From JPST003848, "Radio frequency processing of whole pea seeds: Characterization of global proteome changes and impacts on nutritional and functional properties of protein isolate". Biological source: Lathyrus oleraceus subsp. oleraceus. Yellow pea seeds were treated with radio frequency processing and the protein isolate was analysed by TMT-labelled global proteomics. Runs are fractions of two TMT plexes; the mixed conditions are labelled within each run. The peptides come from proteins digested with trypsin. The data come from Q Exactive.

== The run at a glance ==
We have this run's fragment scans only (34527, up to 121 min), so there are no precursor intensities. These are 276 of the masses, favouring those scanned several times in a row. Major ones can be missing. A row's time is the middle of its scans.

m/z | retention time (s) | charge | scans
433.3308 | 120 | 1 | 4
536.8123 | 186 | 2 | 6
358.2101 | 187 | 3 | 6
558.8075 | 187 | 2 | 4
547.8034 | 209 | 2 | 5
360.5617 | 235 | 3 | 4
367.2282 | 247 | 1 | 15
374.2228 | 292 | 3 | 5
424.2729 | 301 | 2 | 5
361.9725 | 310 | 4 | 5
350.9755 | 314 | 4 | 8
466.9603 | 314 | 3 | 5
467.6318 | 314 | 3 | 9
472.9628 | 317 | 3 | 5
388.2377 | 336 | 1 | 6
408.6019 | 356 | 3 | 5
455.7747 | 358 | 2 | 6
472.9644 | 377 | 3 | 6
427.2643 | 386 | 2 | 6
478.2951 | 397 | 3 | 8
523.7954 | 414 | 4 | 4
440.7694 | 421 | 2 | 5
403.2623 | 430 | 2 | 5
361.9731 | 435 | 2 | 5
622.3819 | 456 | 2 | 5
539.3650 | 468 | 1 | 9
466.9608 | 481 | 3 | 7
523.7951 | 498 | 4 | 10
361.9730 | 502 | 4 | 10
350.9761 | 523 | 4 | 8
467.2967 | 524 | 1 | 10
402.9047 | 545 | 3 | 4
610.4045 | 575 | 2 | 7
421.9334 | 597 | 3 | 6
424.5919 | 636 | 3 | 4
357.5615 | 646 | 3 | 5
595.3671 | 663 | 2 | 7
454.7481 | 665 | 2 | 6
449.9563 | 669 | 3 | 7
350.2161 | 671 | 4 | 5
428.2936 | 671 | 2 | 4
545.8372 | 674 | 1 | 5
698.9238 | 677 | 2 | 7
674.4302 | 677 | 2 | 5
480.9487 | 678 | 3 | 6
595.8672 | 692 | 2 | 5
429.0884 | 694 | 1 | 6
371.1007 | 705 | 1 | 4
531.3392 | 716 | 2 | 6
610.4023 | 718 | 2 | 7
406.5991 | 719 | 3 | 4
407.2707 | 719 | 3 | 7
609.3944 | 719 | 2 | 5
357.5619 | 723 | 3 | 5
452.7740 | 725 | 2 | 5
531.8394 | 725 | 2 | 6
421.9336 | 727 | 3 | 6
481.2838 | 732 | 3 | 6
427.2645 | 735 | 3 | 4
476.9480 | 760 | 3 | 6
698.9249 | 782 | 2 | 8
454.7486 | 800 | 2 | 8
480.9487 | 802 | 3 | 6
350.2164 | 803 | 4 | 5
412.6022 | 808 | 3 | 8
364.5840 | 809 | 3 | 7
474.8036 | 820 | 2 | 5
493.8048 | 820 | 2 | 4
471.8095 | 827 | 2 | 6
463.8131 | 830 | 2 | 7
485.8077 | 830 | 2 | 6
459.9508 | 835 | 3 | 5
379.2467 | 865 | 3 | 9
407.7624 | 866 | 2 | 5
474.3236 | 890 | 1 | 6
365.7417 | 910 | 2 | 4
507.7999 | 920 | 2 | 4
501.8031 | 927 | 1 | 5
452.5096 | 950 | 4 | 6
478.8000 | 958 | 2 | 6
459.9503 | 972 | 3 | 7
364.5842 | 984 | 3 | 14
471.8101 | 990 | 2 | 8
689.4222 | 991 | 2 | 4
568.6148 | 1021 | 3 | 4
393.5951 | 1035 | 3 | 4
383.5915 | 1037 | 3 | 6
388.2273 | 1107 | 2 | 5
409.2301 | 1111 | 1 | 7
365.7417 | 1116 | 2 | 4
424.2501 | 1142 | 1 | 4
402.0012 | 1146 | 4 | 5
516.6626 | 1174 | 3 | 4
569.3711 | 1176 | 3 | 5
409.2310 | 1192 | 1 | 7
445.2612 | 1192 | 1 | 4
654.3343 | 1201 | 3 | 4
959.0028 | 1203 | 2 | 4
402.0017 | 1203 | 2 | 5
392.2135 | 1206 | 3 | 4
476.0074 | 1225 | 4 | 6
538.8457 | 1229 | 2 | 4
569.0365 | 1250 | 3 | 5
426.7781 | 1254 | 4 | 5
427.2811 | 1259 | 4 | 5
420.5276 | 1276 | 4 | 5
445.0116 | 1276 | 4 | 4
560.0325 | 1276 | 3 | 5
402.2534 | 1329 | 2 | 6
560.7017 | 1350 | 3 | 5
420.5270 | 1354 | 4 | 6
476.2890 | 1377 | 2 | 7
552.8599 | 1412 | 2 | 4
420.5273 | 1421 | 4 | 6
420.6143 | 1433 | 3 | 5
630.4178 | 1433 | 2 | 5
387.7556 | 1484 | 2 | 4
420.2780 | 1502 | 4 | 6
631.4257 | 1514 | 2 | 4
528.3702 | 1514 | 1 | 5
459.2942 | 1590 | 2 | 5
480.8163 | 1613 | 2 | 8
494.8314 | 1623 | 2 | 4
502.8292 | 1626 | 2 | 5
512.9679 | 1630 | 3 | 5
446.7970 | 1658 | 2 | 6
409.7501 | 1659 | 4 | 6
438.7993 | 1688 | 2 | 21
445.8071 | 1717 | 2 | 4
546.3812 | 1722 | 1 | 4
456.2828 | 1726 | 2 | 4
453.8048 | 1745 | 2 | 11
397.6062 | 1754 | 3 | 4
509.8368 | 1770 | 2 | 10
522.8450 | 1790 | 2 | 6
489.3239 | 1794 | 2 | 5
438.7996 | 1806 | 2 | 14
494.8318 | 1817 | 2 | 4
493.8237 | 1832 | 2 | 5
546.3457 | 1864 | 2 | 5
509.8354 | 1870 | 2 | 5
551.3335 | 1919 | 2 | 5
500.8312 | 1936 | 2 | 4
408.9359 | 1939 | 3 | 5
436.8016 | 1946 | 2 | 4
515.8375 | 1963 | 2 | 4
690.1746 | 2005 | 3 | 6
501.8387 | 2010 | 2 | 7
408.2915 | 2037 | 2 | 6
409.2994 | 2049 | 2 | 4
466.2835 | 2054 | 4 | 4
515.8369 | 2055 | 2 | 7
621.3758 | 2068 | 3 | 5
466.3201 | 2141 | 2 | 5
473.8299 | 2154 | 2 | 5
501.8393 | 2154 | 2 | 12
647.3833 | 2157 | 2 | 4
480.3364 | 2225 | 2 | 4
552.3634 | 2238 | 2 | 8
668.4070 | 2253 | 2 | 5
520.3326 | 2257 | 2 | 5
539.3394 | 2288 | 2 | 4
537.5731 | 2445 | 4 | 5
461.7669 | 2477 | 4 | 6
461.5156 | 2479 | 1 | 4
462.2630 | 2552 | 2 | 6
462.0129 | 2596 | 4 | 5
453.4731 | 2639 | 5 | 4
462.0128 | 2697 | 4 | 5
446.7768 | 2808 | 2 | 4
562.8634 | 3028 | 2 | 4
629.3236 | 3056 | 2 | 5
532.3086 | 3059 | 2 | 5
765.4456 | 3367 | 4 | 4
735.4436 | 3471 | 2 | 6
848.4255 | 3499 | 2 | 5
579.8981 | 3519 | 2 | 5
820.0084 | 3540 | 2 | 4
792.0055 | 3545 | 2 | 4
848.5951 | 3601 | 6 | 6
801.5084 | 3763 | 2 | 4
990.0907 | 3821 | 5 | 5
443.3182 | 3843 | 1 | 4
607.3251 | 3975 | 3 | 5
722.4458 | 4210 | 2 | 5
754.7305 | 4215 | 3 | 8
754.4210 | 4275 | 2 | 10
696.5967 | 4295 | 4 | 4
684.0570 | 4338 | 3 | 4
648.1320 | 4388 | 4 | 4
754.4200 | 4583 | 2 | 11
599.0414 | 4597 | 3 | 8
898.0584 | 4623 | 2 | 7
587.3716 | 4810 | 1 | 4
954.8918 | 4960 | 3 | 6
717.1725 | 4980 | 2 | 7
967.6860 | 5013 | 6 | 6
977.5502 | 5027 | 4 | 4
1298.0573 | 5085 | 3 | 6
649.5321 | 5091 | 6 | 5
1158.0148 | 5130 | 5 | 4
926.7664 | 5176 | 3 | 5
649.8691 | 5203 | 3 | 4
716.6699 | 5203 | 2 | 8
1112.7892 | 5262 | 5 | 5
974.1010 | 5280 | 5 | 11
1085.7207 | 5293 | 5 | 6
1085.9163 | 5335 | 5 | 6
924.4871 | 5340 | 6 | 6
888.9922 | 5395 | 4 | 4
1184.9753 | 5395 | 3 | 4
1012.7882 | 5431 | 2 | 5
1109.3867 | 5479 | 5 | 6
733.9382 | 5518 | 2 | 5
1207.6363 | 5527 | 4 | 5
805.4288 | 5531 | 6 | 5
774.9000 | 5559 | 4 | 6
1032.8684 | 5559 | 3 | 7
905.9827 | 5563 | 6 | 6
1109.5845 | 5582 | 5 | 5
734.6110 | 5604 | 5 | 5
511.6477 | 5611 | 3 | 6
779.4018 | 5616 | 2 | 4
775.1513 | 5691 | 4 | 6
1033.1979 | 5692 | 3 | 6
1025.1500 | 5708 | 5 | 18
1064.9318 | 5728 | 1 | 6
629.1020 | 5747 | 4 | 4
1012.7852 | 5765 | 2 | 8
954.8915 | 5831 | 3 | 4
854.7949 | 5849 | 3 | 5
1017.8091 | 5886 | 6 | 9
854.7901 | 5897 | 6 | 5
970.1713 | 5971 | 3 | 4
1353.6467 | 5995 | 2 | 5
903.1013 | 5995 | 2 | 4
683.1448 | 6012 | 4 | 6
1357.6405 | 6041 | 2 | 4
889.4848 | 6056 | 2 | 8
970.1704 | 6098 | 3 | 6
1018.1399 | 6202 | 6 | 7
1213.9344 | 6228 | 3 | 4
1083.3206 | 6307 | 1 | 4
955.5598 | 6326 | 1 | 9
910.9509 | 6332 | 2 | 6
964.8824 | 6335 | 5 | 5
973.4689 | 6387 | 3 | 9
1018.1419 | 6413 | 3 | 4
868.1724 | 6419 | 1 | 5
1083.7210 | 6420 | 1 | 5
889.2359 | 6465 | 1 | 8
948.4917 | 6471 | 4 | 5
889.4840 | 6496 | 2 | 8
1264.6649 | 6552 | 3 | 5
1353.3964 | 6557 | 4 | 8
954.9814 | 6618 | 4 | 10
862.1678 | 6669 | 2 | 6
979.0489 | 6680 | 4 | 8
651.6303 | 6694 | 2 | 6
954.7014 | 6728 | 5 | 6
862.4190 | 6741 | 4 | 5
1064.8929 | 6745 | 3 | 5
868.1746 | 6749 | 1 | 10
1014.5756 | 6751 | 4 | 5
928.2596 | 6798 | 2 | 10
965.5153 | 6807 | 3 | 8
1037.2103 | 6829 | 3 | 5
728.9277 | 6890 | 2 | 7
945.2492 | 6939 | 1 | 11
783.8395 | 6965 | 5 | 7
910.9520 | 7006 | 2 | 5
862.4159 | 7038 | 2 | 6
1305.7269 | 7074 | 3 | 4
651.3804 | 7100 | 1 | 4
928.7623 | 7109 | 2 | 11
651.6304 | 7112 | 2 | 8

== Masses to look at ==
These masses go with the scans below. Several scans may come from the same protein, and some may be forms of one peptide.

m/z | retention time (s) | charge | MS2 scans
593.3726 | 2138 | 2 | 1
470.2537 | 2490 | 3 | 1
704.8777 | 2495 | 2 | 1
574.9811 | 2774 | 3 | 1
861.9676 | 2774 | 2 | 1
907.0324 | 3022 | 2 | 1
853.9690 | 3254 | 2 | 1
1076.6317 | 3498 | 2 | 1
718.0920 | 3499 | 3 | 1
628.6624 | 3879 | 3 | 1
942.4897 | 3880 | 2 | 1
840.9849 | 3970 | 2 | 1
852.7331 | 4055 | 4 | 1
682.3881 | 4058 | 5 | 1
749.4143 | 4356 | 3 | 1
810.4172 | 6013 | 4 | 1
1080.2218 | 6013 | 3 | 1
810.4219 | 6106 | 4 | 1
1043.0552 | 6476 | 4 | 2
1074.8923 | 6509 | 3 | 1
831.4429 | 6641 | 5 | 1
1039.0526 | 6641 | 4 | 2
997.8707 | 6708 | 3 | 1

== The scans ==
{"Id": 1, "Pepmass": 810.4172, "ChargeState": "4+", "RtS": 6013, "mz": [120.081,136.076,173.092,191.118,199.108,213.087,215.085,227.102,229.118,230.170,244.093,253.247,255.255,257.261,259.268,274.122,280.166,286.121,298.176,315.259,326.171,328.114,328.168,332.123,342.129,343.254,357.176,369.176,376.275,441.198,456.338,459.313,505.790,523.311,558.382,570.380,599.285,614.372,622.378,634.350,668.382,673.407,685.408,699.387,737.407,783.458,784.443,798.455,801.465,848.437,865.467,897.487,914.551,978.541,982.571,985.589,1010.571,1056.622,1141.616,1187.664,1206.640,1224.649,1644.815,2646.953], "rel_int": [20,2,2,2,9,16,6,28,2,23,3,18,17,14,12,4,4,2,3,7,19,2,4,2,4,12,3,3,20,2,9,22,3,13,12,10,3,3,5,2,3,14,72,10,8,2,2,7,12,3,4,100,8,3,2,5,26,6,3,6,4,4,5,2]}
Plausible peptides: {"[TMT6plex]-ILNDPDLMTAFSDPEVMAALQDVM[Oxidation]K[TMT6plex]": "99%"}
Protein: STI1 domain-containing protein (KIW84_042089, A0A9D4XES0)
Fragment assignments:
376.275	y1
523.311	y2
622.378	y3
737.407	y4
865.467	y5
978.541	y6
343.254	b1
456.338	b2
570.380	b3
685.408	b4
897.487	b6
1010.571	b7
1141.616	b8
459.313	y2-CH4SO
558.382	y3-CH4SO
673.407	y4-CH4SO
801.465	y5-CH4SO
848.437	y5-NH3
914.551	y6-CH4SO
985.589	y7-CH4SO
1056.622	y8-CH4SO
1187.664	y9-CH4SO
668.382	b4-NH3
1224.649	b9-H2O
1644.815	b13-H2O
315.259	a1
982.571	a7
173.092	internal TA
199.108	internal PE-CO
213.087	internal DP
227.102	internal PE
229.118	internal DL
244.093	internal QD
274.122	internal MAA
326.171	internal PDL
328.114	internal DPD
342.129	internal DPE
357.176	internal LQD
441.198	internal DPDL
599.285	internal PEVMAA
120.081	immonium F
230.170	whole tag

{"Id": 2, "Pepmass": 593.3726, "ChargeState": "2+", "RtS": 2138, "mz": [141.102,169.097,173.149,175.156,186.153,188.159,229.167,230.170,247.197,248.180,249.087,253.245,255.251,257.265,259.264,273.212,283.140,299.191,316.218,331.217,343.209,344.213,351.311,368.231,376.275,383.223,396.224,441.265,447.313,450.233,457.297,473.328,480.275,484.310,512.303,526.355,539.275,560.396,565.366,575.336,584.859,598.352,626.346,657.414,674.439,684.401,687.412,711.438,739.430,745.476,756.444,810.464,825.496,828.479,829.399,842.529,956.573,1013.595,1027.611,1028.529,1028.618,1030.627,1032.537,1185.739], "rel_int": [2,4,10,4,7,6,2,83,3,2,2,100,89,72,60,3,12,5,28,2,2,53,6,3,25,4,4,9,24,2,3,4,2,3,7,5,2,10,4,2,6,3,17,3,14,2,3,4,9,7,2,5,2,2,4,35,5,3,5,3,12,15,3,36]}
Plausible peptides: {"[TMT6plex]-NPANLAK[TMT6plex]": "99%"}
Protein: STI1 domain-containing protein (KIW84_042089, A0A9D4XES0)
Fragment assignments:
376.275	y1
447.313	y2
560.396	y3
674.439	y4
745.476	y5
842.529	y6
344.213	b1
441.265	b2
512.303	b3
626.346	b4
739.430	b5
810.464	b6
657.414	y4-NH3
825.496	y6-NH3
316.218	a1
484.310	a3
598.352	a4
711.438	a5
584.859	parent-NH3(2+)
1185.739	parent
283.140	internal PAN
396.224	internal PANL
230.170	whole tag

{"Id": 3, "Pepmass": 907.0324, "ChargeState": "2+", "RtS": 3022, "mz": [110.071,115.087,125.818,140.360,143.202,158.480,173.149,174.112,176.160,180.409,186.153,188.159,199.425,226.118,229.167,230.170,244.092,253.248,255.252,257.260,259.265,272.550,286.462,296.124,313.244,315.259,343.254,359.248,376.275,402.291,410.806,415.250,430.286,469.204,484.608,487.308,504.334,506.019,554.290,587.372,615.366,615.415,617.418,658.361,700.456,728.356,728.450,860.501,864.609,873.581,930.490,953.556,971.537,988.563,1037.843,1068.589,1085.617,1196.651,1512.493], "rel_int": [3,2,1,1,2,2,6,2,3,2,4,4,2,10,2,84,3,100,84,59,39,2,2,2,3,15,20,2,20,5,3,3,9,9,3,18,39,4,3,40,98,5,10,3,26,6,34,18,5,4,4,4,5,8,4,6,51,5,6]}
Plausible peptides: {"[TMT6plex]-LSGQIPQGGELQK[TMT6plex]": "99%"}
Protein: Leucine-rich repeat-containing N-terminal plant-type domain-containing protein (KIW84_032388, A0A9D5AYM3)
Fragment assignments:
376.275	y1
504.334	y2
617.418	y3
860.501	y6
988.563	y7
1085.617	y8
343.254	b1
430.286	b2
487.308	b3
615.366	b4
728.450	b5
953.556	b7
1196.651	b10
359.248	y1-NH3
971.537	y7-NH3
1068.589	y8-NH3
315.259	a1
402.291	a2
587.372	a4
700.456	a5
244.092	internal GGE
469.204	internal PQGGE
230.170	whole tag

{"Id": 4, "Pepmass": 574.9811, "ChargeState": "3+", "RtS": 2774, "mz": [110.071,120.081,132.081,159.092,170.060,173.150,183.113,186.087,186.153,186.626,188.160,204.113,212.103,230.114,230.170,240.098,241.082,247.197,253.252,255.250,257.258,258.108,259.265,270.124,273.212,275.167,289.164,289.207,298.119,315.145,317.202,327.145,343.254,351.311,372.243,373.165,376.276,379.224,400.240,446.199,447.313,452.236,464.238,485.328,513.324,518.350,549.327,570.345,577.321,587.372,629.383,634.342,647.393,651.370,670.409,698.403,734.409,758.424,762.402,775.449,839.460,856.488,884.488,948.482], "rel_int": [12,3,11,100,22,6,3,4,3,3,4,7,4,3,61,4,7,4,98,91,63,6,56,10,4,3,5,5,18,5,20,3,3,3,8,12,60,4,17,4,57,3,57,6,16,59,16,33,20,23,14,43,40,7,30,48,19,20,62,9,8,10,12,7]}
Plausible peptides: {"[TMT6plex]-SM[Oxidation]LGQWQEAAK[TMT6plex]": "99%"}
Protein: STI1 domain-containing protein (KIW84_042089, A0A9D4XES0)
Fragment assignments:
376.276	y1
447.313	y2
518.350	y3
647.393	y4
775.449	y5
317.202	b1
464.238	b2
577.321	b3
634.342	b4
762.402	b5
948.482	b6
629.383	y4-H2O
758.424	y5-NH3
379.224	y5-H2O(2+)
400.240	b2-CH4SO
513.324	b3-CH4SO
570.345	b4-CH4SO
698.403	b5-CH4SO
884.488	b6-CH4SO
289.207	a1
549.327	a3
734.409	a5
186.087	internal GQ
230.114	internal QE-CO
240.098	internal QE-H2O
258.108	internal QE
315.145	internal QW
159.092	immonium W
230.170	whole tag

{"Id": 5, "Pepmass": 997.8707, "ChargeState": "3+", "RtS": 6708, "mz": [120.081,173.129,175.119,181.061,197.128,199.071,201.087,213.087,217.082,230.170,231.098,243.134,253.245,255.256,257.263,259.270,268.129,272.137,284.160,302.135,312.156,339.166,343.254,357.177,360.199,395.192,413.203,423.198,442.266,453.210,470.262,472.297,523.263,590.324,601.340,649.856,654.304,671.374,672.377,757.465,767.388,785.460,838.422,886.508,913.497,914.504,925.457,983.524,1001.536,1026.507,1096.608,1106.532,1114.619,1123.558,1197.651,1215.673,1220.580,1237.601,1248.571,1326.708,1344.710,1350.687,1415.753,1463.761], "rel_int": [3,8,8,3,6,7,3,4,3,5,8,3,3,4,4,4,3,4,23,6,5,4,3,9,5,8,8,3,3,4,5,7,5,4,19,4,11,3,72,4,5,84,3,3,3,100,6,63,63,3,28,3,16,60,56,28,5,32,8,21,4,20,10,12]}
Plausible peptides: {"[TMT6plex]-LEEAIESLTEAIILNPTSAIMYANR": "99%"}
Protein: STI1 domain-containing protein (KIW84_042089, A0A9D4XES0)
Fragment assignments:
175.119	y1
360.199	y3
523.263	y4
654.304	y5
767.388	y6
838.422	y7
925.457	y8
1026.507	y9
1123.558	y10
1237.601	y11
1350.687	y12
1463.761	y13
343.254	b1
472.297	b2
601.340	b3
672.377	b4
785.460	b5
914.504	b6
1001.536	b7
1114.619	b8
1215.673	b9
1344.710	b10
1415.753	b11
272.137	y2-NH3
1106.532	y10-NH3
1220.580	y11-NH3
983.524	b7-H2O
1096.608	b8-H2O
1197.651	b9-H2O
1326.708	b10-H2O
757.465	a5
886.508	a6
199.071	internal ES-H2O
201.087	internal EA
213.087	internal TE-H2O
217.082	internal ES
231.098	internal TE
243.134	internal IE
302.135	internal TEA
357.177	internal PTSA
470.262	internal PTSAI
230.170	whole tag

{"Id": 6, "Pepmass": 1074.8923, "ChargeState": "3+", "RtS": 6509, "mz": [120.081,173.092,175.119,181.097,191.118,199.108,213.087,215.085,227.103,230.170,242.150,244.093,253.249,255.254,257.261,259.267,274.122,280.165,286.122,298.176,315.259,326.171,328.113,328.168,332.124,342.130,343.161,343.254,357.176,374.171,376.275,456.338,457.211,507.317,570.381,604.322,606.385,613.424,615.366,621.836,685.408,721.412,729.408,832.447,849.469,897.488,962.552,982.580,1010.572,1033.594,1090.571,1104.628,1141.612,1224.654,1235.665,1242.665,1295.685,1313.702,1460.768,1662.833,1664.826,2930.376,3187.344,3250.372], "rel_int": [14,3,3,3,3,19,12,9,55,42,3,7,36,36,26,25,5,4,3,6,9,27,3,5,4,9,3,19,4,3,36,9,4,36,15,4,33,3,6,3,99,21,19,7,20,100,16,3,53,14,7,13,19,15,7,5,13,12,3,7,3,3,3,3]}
Compared with scan 1, the neutral mass is about 15.98 Da lighter. Recurring here: that scan's b1, b2, b3, b4, b6, b7, b8 and y1. Shifted by that mass: that scan's y2 to 507.317, y3 to 606.385, y4 to 721.412, y5 to 849.469, y6 to 962.552.
Plausible peptides: {"[TMT6plex]-ILNDPDLMTAFSDPEVMAALQDVMK[TMT6plex]": "99%"}
Protein: STI1 domain-containing protein (KIW84_042089, A0A9D4XES0)
Fragment assignments:
376.275	y1
507.317	y2
606.385	y3
721.412	y4
849.469	y5
962.552	y6
1033.594	y7
1104.628	y8
1235.665	y9
343.254	b1
456.338	b2
570.381	b3
685.408	b4
897.488	b6
1010.572	b7
1141.612	b8
1242.665	b9
1313.702	b10
1460.768	b11
1662.833	b13
832.447	y5-NH3
1224.654	b9-H2O
1295.685	b10-H2O
315.259	a1
982.580	a7
173.092	internal TA
199.108	internal PE-CO
213.087	internal DP
227.103	internal PE
242.150	internal LQ
244.093	internal QD
274.122	internal MAA
326.171	internal PDL
328.113	internal DPD
342.130	internal DPE
343.161	internal LND
357.176	internal LQD
457.211	internal PDLM
120.081	immonium F
230.170	whole tag

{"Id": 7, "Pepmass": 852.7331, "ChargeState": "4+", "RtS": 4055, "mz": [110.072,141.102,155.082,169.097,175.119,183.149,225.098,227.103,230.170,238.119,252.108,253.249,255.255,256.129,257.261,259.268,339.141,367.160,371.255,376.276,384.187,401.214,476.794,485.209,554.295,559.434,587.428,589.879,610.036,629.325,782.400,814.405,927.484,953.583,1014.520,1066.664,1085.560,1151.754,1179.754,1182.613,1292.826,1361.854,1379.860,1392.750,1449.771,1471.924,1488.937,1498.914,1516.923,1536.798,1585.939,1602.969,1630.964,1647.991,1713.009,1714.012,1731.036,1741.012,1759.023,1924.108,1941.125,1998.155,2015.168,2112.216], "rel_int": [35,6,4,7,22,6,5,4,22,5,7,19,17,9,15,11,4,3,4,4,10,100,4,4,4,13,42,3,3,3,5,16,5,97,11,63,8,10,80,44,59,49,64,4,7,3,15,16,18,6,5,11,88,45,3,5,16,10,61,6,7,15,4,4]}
Plausible peptides: {"[TMT6plex]-K[TMT6plex]PGPDIILSHNQLSGPIPASLGQIDPER": "99%"}
Protein: Leucine-rich repeat-containing N-terminal plant-type domain-containing protein (KIW84_032388, A0A9D5AYM3)
Fragment assignments:
175.119	y1
401.214	y3
629.325	y5
814.405	y7
927.484	y8
1014.520	y9
1085.560	y10
1182.613	y11
1392.750	y13
1449.771	y14
1536.798	y15
587.428	b1
371.255	b3(2+)
953.583	b5
1066.664	b6
1179.754	b7
1292.826	b8
1379.860	b9
1516.923	b10
1630.964	b11
1759.023	b12
384.187	y3-NH3
1361.854	b9-H2O
1498.914	b10-H2O
1741.012	b12-H2O
1941.125	b14-H2O
1998.155	b15-H2O
559.434	a1
1151.754	a7
1488.937	a10
1602.969	a11
1731.036	a12
141.102	internal PA-CO
155.082	internal PG
169.097	internal PA
225.098	internal SH
227.103	internal PE
238.119	internal PAS-H2O
252.108	internal HN
256.129	internal PAS
339.141	internal SHN
367.160	internal PGPD
554.295	internal PASLGQ
110.072	immonium H
230.170	whole tag

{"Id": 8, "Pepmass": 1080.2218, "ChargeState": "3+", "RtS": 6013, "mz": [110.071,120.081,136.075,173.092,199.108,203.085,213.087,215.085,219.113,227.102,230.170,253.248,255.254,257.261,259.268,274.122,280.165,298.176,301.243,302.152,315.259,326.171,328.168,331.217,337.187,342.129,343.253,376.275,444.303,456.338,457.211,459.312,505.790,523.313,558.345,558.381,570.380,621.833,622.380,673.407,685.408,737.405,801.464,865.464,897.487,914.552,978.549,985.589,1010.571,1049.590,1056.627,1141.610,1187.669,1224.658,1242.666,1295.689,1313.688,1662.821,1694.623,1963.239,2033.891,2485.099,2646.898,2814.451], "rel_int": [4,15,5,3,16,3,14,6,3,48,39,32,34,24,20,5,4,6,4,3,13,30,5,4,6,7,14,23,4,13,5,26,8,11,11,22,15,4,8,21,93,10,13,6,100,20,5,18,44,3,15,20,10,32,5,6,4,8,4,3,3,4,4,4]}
Same neutral mass as scan 1, in a different charge state and at about the same time. The peaks in common include that scan's b7, b8, y1, y2, y3, y4, y5 and y6.
Plausible peptides: {"[TMT6plex]-ILNDPDLMTAFSDPEVMAALQDVM[Oxidation]K[TMT6plex]": "99%"}
Protein: STI1 domain-containing protein (KIW84_042089, A0A9D4XES0)
Fragment assignments:
376.275	y1
523.313	y2
622.380	y3
737.405	y4
865.464	y5
978.549	y6
1049.590	y7
343.253	b1
456.338	b2
570.380	b3
685.408	b4
897.487	b6
1010.571	b7
1141.610	b8
1242.666	b9
1313.688	b10
1662.821	b13
459.312	y2-CH4SO
558.381	y3-CH4SO
673.407	y4-CH4SO
801.464	y5-CH4SO
914.552	y6-CH4SO
985.589	y7-CH4SO
1056.627	y8-CH4SO
1187.669	y9-CH4SO
1224.658	b9-H2O
1295.689	b10-H2O
315.259	a1
173.092	internal TA
199.108	internal PE-CO
203.085	internal MA
213.087	internal DP
219.113	internal AF
227.102	internal PE
274.122	internal MAA
302.152	internal VMA
326.171	internal PDL
342.129	internal DPE
457.211	internal PDLM
120.081	immonium F
230.170	whole tag

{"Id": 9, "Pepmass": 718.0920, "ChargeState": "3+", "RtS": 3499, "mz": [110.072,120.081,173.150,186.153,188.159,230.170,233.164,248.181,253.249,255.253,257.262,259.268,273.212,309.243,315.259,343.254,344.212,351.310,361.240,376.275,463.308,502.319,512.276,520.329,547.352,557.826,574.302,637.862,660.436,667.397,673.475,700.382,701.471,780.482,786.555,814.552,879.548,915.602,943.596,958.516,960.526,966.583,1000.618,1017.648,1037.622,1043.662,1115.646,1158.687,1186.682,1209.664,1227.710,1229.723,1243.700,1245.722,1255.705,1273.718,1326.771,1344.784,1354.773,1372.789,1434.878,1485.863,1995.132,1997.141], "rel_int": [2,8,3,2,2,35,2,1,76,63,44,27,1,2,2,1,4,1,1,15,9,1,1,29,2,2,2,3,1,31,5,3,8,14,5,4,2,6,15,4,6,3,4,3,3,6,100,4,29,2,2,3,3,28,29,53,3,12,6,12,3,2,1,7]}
Plausible peptides: {"[TMT6plex]-NK[TMT6plex]LEGDASVLFGSK[TMT6plex]": "99%"}
Protein: Leucine-rich repeat-containing N-terminal plant-type domain-containing protein (KIW84_032388, A0A9D5AYM3)
Fragment assignments:
376.275	y1
463.308	y2
520.329	y3
667.397	y4
780.482	y5
879.548	y6
966.583	y7
1037.622	y8
1209.664	y10
344.212	b1
701.471	b2
814.552	b3
943.596	b4
1000.618	b5
1115.646	b6
1186.682	b7
1273.718	b8
1372.789	b9
1485.863	b10
502.319	y3-H2O
1255.705	b8-H2O
1354.773	b9-H2O
673.475	a2
786.555	a3
915.602	a4
1158.687	a7
1245.722	a8
1344.784	a9
120.081	immonium F
230.170	whole tag

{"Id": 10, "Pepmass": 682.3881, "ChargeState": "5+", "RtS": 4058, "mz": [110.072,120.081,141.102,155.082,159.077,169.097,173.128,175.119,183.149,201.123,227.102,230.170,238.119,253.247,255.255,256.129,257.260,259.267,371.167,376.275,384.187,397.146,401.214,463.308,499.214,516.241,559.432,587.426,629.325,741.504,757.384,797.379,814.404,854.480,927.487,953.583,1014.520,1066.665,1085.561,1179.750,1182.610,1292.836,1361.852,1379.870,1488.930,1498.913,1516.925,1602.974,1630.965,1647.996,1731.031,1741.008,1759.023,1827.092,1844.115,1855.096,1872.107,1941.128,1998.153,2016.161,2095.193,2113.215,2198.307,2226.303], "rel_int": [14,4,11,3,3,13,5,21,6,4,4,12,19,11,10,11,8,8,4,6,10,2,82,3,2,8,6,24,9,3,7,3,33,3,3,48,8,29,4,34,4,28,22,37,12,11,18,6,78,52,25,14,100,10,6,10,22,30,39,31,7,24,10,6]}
Same neutral mass as scan 7, at another charge and at about the same time. Shared peaks include that scan's y1, y3, y5, y7, y8, y9, y10 and y11.
Plausible peptides: {"[TMT6plex]-K[TMT6plex]PGPDIILSHNQLSGPIPASLGQIDPER": "99%"}
Protein: Leucine-rich repeat-containing N-terminal plant-type domain-containing protein (KIW84_032388, A0A9D5AYM3)
Fragment assignments:
175.119	y1
401.214	y3
516.241	y4
629.325	y5
757.384	y6
814.404	y7
927.487	y8
1014.520	y9
1085.561	y10
1182.610	y11
587.426	b1
741.504	b3
953.583	b5
1066.665	b6
1179.750	b7
1292.836	b8
1379.870	b9
1516.925	b10
1630.965	b11
1759.023	b12
1872.107	b13
2016.161	b15
2113.215	b16
2226.303	b17
384.187	y3-NH3
499.214	y4-NH3
797.379	y7-NH3
1361.852	b9-H2O
1498.913	b10-H2O
1741.008	b12-H2O
1855.096	b13-NH3
1941.128	b14-H2O
1998.153	b15-H2O
2095.193	b16-H2O
559.432	a1
1488.930	a10
1602.974	a11
1731.031	a12
1844.115	a13
2198.307	a17
141.102	internal PA-CO
155.082	internal PG
159.077	internal AS
169.097	internal PA
173.128	internal LS-CO
201.123	internal LS
227.102	internal PE
238.119	internal PAS-H2O
256.129	internal PAS
110.072	immonium H
230.170	whole tag

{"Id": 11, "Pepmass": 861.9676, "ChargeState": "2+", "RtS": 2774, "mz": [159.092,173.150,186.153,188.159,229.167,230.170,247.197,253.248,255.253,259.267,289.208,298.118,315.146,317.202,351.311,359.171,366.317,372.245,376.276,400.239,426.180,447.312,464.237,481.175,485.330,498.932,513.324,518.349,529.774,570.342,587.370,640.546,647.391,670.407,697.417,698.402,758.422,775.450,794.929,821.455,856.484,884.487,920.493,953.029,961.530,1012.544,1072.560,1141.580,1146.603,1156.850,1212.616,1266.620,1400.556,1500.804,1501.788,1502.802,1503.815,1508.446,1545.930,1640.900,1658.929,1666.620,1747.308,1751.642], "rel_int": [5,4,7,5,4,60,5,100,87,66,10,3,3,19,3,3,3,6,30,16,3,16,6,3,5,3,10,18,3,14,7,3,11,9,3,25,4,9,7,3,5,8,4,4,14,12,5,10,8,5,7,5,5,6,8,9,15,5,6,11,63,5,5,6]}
The same neutral mass as scan 4, in a different charge state and at about the same time. Shared peaks include that scan's b1, b2, y1, y2, y3, y4 and y5.
Plausible peptides: {"[TMT6plex]-SM[Oxidation]LGQWQEAAK[TMT6plex]": "99%"}
Protein: STI1 domain-containing protein (KIW84_042089, A0A9D4XES0)
Fragment assignments:
376.276	y1
447.312	y2
518.349	y3
647.391	y4
775.450	y5
961.530	y6
1146.603	y8
317.202	b1
464.237	b2
758.422	y5-NH3
1072.560	y7-NH3
400.239	b2-CH4SO
513.324	b3-CH4SO
570.342	b4-CH4SO
698.402	b5-CH4SO
884.487	b6-CH4SO
1012.544	b7-CH4SO
1141.580	b8-CH4SO
1212.616	b9-CH4SO
289.208	a1
159.092	immonium W
230.170	whole tag

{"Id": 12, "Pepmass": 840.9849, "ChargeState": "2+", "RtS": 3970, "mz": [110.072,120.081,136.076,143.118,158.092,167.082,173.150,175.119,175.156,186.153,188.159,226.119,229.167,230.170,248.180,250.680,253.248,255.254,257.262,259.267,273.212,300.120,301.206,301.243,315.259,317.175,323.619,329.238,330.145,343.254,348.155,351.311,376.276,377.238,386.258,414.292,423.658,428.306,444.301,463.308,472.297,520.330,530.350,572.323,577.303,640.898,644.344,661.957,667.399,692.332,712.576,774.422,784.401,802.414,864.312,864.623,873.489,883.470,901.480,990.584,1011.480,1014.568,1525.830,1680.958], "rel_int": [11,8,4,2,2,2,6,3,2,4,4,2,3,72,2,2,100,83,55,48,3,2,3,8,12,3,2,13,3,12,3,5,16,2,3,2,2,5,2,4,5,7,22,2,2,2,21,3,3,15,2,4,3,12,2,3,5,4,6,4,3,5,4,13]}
Relative to scan 9, the neutral mass is about 471.30 Da lighter. The peaks in common include that scan's y1, y2, y3 and y4. Shifted by that mass: scan 9's b3 to 343.254 (b1 here), b4 to 472.297 (b2 here), b6 to 644.344 (b4 here), b8 to 802.414 (b6 here), b9 to 901.480 (b7 here).
Plausible peptides: {"[TMT6plex]-LEGDASVLFGSK[TMT6plex]": "99%"}
Protein: Leucine-rich repeat-containing N-terminal plant-type domain-containing protein (KIW84_032388, A0A9D5AYM3)
Fragment assignments:
376.276	y1
463.308	y2
520.330	y3
667.399	y4
343.254	b1
472.297	b2
644.344	b4
802.414	b6
901.480	b7
1014.568	b8
784.401	b6-H2O
883.470	b7-H2O
315.259	a1
444.301	a2
774.422	a6
873.489	a7
1680.958	parent
120.081	immonium F
230.170	whole tag

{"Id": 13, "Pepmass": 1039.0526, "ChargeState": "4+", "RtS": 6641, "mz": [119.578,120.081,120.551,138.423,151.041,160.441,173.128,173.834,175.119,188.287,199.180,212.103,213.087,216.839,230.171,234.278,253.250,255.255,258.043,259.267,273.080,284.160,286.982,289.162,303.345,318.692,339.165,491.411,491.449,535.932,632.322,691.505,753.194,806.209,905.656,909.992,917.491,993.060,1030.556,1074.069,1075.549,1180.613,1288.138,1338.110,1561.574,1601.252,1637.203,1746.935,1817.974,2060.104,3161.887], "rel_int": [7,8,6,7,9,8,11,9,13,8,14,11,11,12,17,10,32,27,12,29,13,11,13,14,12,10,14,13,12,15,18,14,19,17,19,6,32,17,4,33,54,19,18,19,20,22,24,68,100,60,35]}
Plausible peptides: {"[TMT6plex]-AMEAISEGK[TMT6plex]LEEAIESLTEAIILNPTSAIM[Oxidation]YANR": "60%"}
Protein: STI1 domain-containing protein (KIW84_042089, A0A9D4XES0), if the peptide is right
Fragment assignments:
175.119	y1
289.162	y2
632.322	b4
1746.935	b12
1817.974	b13
2060.104	b15
1030.556	b15(2+)
1074.069	b16(2+)
1075.549	y10-CH4SO
230.171	whole tag

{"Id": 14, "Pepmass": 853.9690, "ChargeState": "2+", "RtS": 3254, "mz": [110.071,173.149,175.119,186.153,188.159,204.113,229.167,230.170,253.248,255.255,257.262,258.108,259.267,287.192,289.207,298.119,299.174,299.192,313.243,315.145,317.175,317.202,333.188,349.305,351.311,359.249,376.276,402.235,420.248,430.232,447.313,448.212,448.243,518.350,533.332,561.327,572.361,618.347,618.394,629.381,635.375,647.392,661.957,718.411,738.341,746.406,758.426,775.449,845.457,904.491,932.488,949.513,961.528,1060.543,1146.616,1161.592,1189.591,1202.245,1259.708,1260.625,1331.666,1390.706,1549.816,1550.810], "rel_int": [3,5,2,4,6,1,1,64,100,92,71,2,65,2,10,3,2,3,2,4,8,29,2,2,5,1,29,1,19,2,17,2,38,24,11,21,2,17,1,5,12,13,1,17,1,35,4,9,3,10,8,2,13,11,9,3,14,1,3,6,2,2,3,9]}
Relative to scan 11, the neutral mass is about 16.00 Da lighter. The peaks in common include scan 11's b1, y1, y2, y3, y4, y5, y6 and y8. Moved by the same mass: that scan's b2 to 448.243.
Plausible peptides: {"[TMT6plex]-SMLGQWQEAAK[TMT6plex]": "99%"}
Protein: STI1 domain-containing protein (KIW84_042089, A0A9D4XES0)
Fragment assignments:
376.276	y1
447.313	y2
518.350	y3
647.392	y4
775.449	y5
961.528	y6
1146.616	y8
317.202	b1
448.243	b2
561.327	b3
618.347	b4
746.406	b5
932.488	b6
1060.543	b7
1189.591	b8
1260.625	b9
1331.666	b10
359.249	y1-NH3
629.381	y4-H2O
758.426	y5-NH3
430.232	b2-H2O
289.207	a1
420.248	a2
533.332	a3
718.411	a5
904.491	a6
1161.592	a8
845.457	parent-NH3(2+)
258.108	internal QE
299.174	internal LGQ
315.145	internal QW
230.170	whole tag

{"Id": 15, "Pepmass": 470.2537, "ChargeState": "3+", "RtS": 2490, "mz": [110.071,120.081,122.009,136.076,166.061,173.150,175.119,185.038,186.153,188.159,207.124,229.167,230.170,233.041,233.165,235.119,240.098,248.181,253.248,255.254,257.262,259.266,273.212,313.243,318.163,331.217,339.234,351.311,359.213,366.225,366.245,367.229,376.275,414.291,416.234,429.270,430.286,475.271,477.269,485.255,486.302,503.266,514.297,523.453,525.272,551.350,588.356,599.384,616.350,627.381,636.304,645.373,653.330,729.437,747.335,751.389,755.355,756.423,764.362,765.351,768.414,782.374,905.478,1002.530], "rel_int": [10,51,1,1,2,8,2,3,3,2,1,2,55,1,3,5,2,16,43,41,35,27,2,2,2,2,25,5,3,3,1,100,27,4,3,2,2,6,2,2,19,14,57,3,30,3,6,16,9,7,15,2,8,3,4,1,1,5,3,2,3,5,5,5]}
Plausible peptides: {"[+229.1629]-HFIEQC[+45.9877]K[+229.1629]": "90%"}
Protein: STI1 domain-containing protein (KIW84_042089, A0A9D4XES0)
Fragment assignments:
376.275	y1
525.272	y2
653.330	y3
782.374	y4
367.229	b1
514.297	b2
627.381	b3
756.423	b4
636.304	y3-NH3
764.362	y4-H2O
765.351	y4-NH3
339.234	a1
486.302	a2
599.384	a3
110.071	immonium H
120.081	immonium F
230.170	whole tag

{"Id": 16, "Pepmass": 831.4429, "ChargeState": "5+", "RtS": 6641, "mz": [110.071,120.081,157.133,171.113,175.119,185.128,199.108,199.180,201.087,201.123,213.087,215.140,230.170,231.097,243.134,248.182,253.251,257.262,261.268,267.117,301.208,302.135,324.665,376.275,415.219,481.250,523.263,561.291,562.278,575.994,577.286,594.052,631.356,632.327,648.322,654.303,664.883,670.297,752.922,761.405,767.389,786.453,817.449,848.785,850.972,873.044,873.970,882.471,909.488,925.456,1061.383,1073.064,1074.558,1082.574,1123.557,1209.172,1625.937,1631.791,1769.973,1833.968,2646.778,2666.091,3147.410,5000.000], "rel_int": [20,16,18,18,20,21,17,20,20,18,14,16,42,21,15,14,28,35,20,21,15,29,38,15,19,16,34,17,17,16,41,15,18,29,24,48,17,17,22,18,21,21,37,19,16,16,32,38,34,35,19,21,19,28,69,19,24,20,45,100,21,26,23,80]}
Compared with scan 5, the neutral mass is about 1161.59 Da heavier. The peaks in common include that scan's y1, y4, y5, y6, y8 and y10. Moved by the same mass: scan 5's b4 to 1833.968 (b13 here).
Plausible peptides: {"[TMT6plex]-AM[Oxidation]EAISEGK[TMT6plex]LEEAIESLTEAIILNPTSAIMYANR": "90%"}
Protein: STI1 domain-containing protein (KIW84_042089, A0A9D4XES0)
Fragment assignments:
175.119	y1
523.263	y4
654.303	y5
767.389	y6
925.456	y8
1123.557	y10
562.278	y10(2+)
301.208	b1
577.286	b3
648.322	b4
761.405	b5
752.922	b10(2+)
817.449	b11(2+)
1833.968	b13
1769.973	b13-CH4SO
1073.064	b16-H2O(2+)
302.135	internal TEA
415.219	internal LTEA
230.170	whole tag

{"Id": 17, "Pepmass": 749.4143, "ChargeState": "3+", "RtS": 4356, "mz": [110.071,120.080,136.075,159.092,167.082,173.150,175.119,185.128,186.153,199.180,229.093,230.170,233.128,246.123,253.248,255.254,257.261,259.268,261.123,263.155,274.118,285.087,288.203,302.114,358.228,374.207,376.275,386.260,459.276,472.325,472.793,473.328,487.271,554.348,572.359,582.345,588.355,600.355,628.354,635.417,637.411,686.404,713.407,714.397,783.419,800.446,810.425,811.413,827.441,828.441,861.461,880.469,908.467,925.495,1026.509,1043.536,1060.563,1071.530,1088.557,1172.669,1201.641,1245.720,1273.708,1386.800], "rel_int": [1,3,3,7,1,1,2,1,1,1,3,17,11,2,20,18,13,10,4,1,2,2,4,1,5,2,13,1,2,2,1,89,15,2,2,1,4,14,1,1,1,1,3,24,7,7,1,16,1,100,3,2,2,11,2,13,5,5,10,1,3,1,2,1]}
Plausible peptides: {"[TMT6plex]-QELNNPYLLASWDPK[TMT6plex]": "99%"}
Protein: Leucine-rich repeat-containing N-terminal plant-type domain-containing protein (KIW84_032388, A0A9D5AYM3)
Fragment assignments:
376.275	y1
473.328	y2
588.355	y3
861.461	y5
358.228	b1
487.271	b2
600.355	b3
714.397	b4
828.441	b5
925.495	b6
1088.557	b7
1201.641	b8
582.345	b3-H2O
810.425	b5-H2O
811.413	b5-NH3
908.467	b6-NH3
1071.530	b7-NH3
459.276	a2
572.359	a3
686.404	a4
800.446	a5
1060.563	a7
185.128	internal LA
229.093	internal NN
233.128	internal PY-CO
246.123	internal SW-CO
261.123	internal PY
274.118	internal SW
302.114	internal WD
374.207	internal PYL
136.075	immonium Y
159.092	immonium W
230.170	whole tag

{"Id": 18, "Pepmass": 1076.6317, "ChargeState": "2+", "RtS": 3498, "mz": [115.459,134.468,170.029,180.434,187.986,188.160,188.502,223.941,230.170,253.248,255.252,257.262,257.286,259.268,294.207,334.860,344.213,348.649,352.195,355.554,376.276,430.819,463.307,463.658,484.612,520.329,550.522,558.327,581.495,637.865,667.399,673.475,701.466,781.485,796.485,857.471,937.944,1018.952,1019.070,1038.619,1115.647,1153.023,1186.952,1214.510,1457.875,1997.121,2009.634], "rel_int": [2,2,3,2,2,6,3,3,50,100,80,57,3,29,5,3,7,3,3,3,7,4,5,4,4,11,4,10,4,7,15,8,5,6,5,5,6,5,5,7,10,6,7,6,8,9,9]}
The same neutral mass as scan 9, in a different charge state and at about the same time. Shared peaks include scan 9's b1, b2, b6, y1, y2, y3 and y4.
Plausible peptides: {"[TMT6plex]-NK[TMT6plex]LEGDASVLFGSK[TMT6plex]": "90%"}
Protein: Leucine-rich repeat-containing N-terminal plant-type domain-containing protein (KIW84_032388, A0A9D5AYM3)
Fragment assignments:
376.276	y1
463.307	y2
520.329	y3
667.399	y4
344.213	b1
701.466	b2
1115.647	b6
673.475	a2
230.170	whole tag

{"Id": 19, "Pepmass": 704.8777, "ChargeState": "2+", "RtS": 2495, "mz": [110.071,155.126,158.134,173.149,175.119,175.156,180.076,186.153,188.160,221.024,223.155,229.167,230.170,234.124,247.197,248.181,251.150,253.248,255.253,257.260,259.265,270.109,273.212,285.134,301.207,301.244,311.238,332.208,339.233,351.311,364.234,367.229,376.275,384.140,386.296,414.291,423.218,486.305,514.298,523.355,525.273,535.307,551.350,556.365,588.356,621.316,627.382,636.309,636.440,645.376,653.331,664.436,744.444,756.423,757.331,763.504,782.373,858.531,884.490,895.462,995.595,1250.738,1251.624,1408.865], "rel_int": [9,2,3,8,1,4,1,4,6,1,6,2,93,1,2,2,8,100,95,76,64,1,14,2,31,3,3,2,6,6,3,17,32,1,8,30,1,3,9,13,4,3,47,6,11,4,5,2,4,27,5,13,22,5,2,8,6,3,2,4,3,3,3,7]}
Same neutral mass as scan 15, at another charge and at about the same time. The peaks in common include that scan's b1, b2, b3, b4, y1, y2, y3 and y4.
Plausible peptides: {"[+229.1629]-HFIEQC[+45.9877]K[+229.1629]": "90%"}
Protein: STI1 domain-containing protein (KIW84_042089, A0A9D4XES0)
Fragment assignments:
376.275	y1
525.273	y2
653.331	y3
782.373	y4
895.462	y5
367.229	b1
514.298	b2
627.382	b3
756.423	b4
884.490	b5
636.309	y3-NH3
339.233	a1
486.305	a2
110.071	immonium H
230.170	whole tag
Another precursor seems to contribute: [TMT6plex]-ALHIVGPDK[TMT6plex] (2+, m/z 704.44): b2 414.291, b3 551.350, y3 588.356, y4 645.376, b4 664.436, y5 744.444, b5 763.504

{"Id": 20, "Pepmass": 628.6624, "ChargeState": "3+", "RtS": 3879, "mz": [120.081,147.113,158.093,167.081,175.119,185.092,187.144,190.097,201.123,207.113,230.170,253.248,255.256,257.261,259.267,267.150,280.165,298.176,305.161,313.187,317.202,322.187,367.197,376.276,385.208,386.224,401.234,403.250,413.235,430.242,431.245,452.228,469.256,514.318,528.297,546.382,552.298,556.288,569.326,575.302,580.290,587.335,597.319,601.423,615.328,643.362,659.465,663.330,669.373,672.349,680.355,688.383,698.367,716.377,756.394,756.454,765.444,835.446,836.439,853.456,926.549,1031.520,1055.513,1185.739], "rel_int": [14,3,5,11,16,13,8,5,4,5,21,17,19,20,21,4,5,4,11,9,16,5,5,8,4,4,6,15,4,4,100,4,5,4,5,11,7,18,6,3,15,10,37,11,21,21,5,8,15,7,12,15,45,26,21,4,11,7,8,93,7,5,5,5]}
Plausible peptides: {"[TMT6plex]-SNPSTLSDPSLSFFR": "99%"}
Protein: STI1 domain-containing protein (KIW84_042089, A0A9D4XES0)
Fragment assignments:
175.119	y1
322.187	y2
469.256	y3
556.288	y4
669.373	y5
853.456	y7
1055.513	y9
317.202	b1
431.245	b2
528.297	b3
615.328	b4
716.377	b5
1031.520	b8
158.093	y1-NH3
305.161	y2-NH3
452.228	y3-NH3
835.446	y7-H2O
413.235	b2-H2O
597.319	b4-H2O
698.367	b5-H2O
403.250	a2
587.335	a4
688.383	a5
167.081	internal PS-H2O
185.092	internal PS
201.123	internal LS
280.165	internal PSL-H2O
298.176	internal PSL
385.208	internal PSLS
120.081	immonium F
230.170	whole tag

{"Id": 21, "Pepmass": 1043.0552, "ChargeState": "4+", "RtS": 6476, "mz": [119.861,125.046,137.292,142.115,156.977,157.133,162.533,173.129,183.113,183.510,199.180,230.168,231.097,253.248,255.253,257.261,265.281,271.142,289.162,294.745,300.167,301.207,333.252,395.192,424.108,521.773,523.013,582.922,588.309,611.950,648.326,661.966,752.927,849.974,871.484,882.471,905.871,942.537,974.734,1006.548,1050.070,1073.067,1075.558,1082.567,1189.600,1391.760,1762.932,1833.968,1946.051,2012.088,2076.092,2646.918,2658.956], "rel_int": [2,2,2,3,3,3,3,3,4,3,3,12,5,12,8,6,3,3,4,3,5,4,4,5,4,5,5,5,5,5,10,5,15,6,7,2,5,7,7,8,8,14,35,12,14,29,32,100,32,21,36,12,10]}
Compared with scan 16, the neutral mass is about 16.01 Da heavier. The peaks in common include that scan's b1, b4, b10(2+) and b13.
Plausible peptides: {"[TMT6plex]-AM[Oxidation]EAISEGK[TMT6plex]LEEAIESLTEAIILNPTSAIM[Oxidation]YANR": "60%"}
Protein: STI1 domain-containing protein (KIW84_042089, A0A9D4XES0), if the peptide is right
Fragment assignments:
289.162	y2
301.207	b1
648.326	b4
1391.760	b9
752.927	b10(2+)
1762.932	b12
1833.968	b13
2076.092	b15
1075.558	y10-CH4SO
1189.600	y11-CH4SO
2012.088	b15-CH4SO
1073.067	b16-H2O(2+)
231.097	internal TE
230.168	whole tag

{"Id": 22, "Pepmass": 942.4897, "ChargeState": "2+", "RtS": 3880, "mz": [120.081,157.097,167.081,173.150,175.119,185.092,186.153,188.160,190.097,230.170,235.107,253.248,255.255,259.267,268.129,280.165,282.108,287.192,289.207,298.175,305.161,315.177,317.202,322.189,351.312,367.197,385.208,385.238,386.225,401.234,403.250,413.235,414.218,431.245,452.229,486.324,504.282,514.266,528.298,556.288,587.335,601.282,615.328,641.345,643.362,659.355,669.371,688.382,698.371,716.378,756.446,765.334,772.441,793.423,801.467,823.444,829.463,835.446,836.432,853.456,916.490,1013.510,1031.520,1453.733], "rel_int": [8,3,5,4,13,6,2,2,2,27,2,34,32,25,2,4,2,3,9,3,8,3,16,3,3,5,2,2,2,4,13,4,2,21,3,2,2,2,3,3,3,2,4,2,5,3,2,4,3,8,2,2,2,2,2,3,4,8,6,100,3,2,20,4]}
The same neutral mass as scan 20, at another charge and at about the same time. Recurring here: scan 20's b4, b5, b8, y1, y2, y4, y5 and y7.
Plausible peptides: {"[TMT6plex]-SNPSTLSDPSLSFFR": "99%"}
Protein: STI1 domain-containing protein (KIW84_042089, A0A9D4XES0)
Fragment assignments:
175.119	y1
322.189	y2
556.288	y4
669.371	y5
853.456	y7
1453.733	y13
317.202	b1
431.245	b2
528.298	b3
615.328	b4
716.378	b5
829.463	b6
916.490	b7
1031.520	b8
305.161	y2-NH3
452.229	y3-NH3
835.446	y7-H2O
836.432	y7-NH3
413.235	b2-H2O
414.218	b2-NH3
698.371	b5-H2O
1013.510	b8-H2O
289.207	a1
403.250	a2
587.335	a4
688.382	a5
801.467	a6
157.097	internal PS-CO
167.081	internal PS-H2O
185.092	internal PS
235.107	internal SF
280.165	internal PSL-H2O
298.175	internal PSL
385.208	internal PSLS
601.282	internal PSTLSD
120.081	immonium F
230.170	whole tag

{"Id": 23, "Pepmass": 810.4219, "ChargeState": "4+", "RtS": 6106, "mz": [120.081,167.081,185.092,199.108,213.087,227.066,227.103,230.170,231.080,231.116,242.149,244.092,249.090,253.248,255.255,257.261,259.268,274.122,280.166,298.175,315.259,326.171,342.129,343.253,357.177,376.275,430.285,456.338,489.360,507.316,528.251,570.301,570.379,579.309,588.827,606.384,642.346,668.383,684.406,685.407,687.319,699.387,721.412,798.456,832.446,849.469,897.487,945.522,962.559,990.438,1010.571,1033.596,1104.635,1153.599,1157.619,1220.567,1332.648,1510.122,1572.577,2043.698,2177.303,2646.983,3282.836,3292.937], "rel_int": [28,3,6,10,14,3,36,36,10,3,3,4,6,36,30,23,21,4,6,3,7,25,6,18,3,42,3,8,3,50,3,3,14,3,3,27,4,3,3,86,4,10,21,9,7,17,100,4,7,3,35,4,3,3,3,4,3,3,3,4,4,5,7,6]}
Same neutral mass as scan 8, in a different charge state, but 2 min later. A modification may sit on another residue here, which would move the fragments between the two sites. Shared peaks include scan 8's b1, b2, b3, b4, b6, b7 and y1.
Plausible peptides: {"[TMT6plex]-ILNDPDLM[Oxidation]TAFSDPEVMAALQDVMK[TMT6plex]": "98%"}
Protein: STI1 domain-containing protein (KIW84_042089, A0A9D4XES0)
Fragment assignments:
376.275	y1
507.316	y2
606.384	y3
721.412	y4
849.469	y5
962.559	y6
1033.596	y7
1104.635	y8
343.253	b1
456.338	b2
570.379	b3
685.407	b4
897.487	b6
1010.571	b7
832.446	y5-NH3
945.522	y6-NH3
668.383	b4-NH3
315.259	a1
185.092	internal DP-CO
199.108	internal PE-CO
213.087	internal DP
227.103	internal PE
231.080	internal M[Oxidation]T-H2O
231.116	internal VM
242.149	internal LQ
244.092	internal QD
249.090	internal M[Oxidation]T
274.122	internal MAA
326.171	internal PDL
342.129	internal DPE
357.177	internal LQD
528.251	internal PEVMA
120.081	immonium F
230.170	whole tag

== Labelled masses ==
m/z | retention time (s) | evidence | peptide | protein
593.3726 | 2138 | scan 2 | [TMT6plex]-NPANLAK[TMT6plex] | STI1 domain-containing protein (A0A9D4XES0)
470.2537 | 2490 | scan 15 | [+229.1629]-HFIEQC[+45.9877]K[+229.1629] | STI1 domain-containing protein (A0A9D4XES0)
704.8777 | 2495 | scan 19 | [+229.1629]-HFIEQC[+45.9877]K[+229.1629] | STI1 domain-containing protein (A0A9D4XES0)
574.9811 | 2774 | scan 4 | [TMT6plex]-SM[Oxidation]LGQWQEAAK[TMT6plex] | STI1 domain-containing protein (A0A9D4XES0)
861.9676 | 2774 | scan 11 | [TMT6plex]-SM[Oxidation]LGQWQEAAK[TMT6plex] | STI1 domain-containing protein (A0A9D4XES0)
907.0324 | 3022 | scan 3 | [TMT6plex]-LSGQIPQGGELQK[TMT6plex] | Leucine-rich repeat-containing N-terminal plant-type domain-containing protein (A0A9D5AYM3)
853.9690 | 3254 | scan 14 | [TMT6plex]-SMLGQWQEAAK[TMT6plex] | STI1 domain-containing protein (A0A9D4XES0)
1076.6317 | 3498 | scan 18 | [TMT6plex]-NK[TMT6plex]LEGDASVLFGSK[TMT6plex] | Leucine-rich repeat-containing N-terminal plant-type domain-containing protein (A0A9D5AYM3)
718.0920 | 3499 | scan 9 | [TMT6plex]-NK[TMT6plex]LEGDASVLFGSK[TMT6plex] | Leucine-rich repeat-containing N-terminal plant-type domain-containing protein (A0A9D5AYM3)
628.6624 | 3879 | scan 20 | [TMT6plex]-SNPSTLSDPSLSFFR | STI1 domain-containing protein (A0A9D4XES0)
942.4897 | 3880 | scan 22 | [TMT6plex]-SNPSTLSDPSLSFFR | STI1 domain-containing protein (A0A9D4XES0)
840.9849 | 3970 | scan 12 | [TMT6plex]-LEGDASVLFGSK[TMT6plex] | Leucine-rich repeat-containing N-terminal plant-type domain-containing protein (A0A9D5AYM3)
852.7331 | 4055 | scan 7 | [TMT6plex]-K[TMT6plex]PGPDIILSHNQLSGPIPASLGQIDPER | Leucine-rich repeat-containing N-terminal plant-type domain-containing protein (A0A9D5AYM3)
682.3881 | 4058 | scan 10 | [TMT6plex]-K[TMT6plex]PGPDIILSHNQLSGPIPASLGQIDPER | Leucine-rich repeat-containing N-terminal plant-type domain-containing protein (A0A9D5AYM3)
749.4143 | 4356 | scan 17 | [TMT6plex]-QELNNPYLLASWDPK[TMT6plex] | Leucine-rich repeat-containing N-terminal plant-type domain-containing protein (A0A9D5AYM3)
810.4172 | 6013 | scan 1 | [TMT6plex]-ILNDPDLMTAFSDPEVMAALQDVM[Oxidation]K[TMT6plex] | STI1 domain-containing protein (A0A9D4XES0)
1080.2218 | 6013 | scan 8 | [TMT6plex]-ILNDPDLMTAFSDPEVMAALQDVM[Oxidation]K[TMT6plex] | STI1 domain-containing protein (A0A9D4XES0)
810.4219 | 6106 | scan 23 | [TMT6plex]-ILNDPDLM[Oxidation]TAFSDPEVMAALQDVMK[TMT6plex] | STI1 domain-containing protein (A0A9D4XES0)
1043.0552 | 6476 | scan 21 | [TMT6plex]-AM[Oxidation]EAISEGK[TMT6plex]LEEAIESLTEAIILNPTSAIM[Oxidation]YANR (uncertain) | STI1 domain-containing protein (A0A9D4XES0), if the peptide is right
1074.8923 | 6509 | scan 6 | [TMT6plex]-ILNDPDLMTAFSDPEVMAALQDVMK[TMT6plex] | STI1 domain-containing protein (A0A9D4XES0)
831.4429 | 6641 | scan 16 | [TMT6plex]-AM[Oxidation]EAISEGK[TMT6plex]LEEAIESLTEAIILNPTSAIMYANR | STI1 domain-containing protein (A0A9D4XES0)
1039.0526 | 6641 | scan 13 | [TMT6plex]-AMEAISEGK[TMT6plex]LEEAIESLTEAIILNPTSAIM[Oxidation]YANR (uncertain) | STI1 domain-containing protein (A0A9D4XES0), if the peptide is right
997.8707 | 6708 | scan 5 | [TMT6plex]-LEEAIESLTEAIILNPTSAIMYANR | STI1 domain-containing protein (A0A9D4XES0)

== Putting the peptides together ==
- Scans 1, 2, 4, 5, 6, 8, 11, 14, 15, 16, 19, 20, 22 and 23: 7 peptides of STI1 domain-containing protein (KIW84_042089, A0A9D4XES0). These scans cover residues 11-32, 121-154, 193-203 and 388-419 of its 441 residues. Scans 13 and 21 may belong here too.
- Scans 3, 7, 9, 10, 12, 17 and 18: 5 peptides of Leucine-rich repeat-containing N-terminal plant-type domain-containing protein (KIW84_032388, A0A9D5AYM3). These scans cover residues 62-76, 218-245, 251-264 and 325-337 of its 360 residues.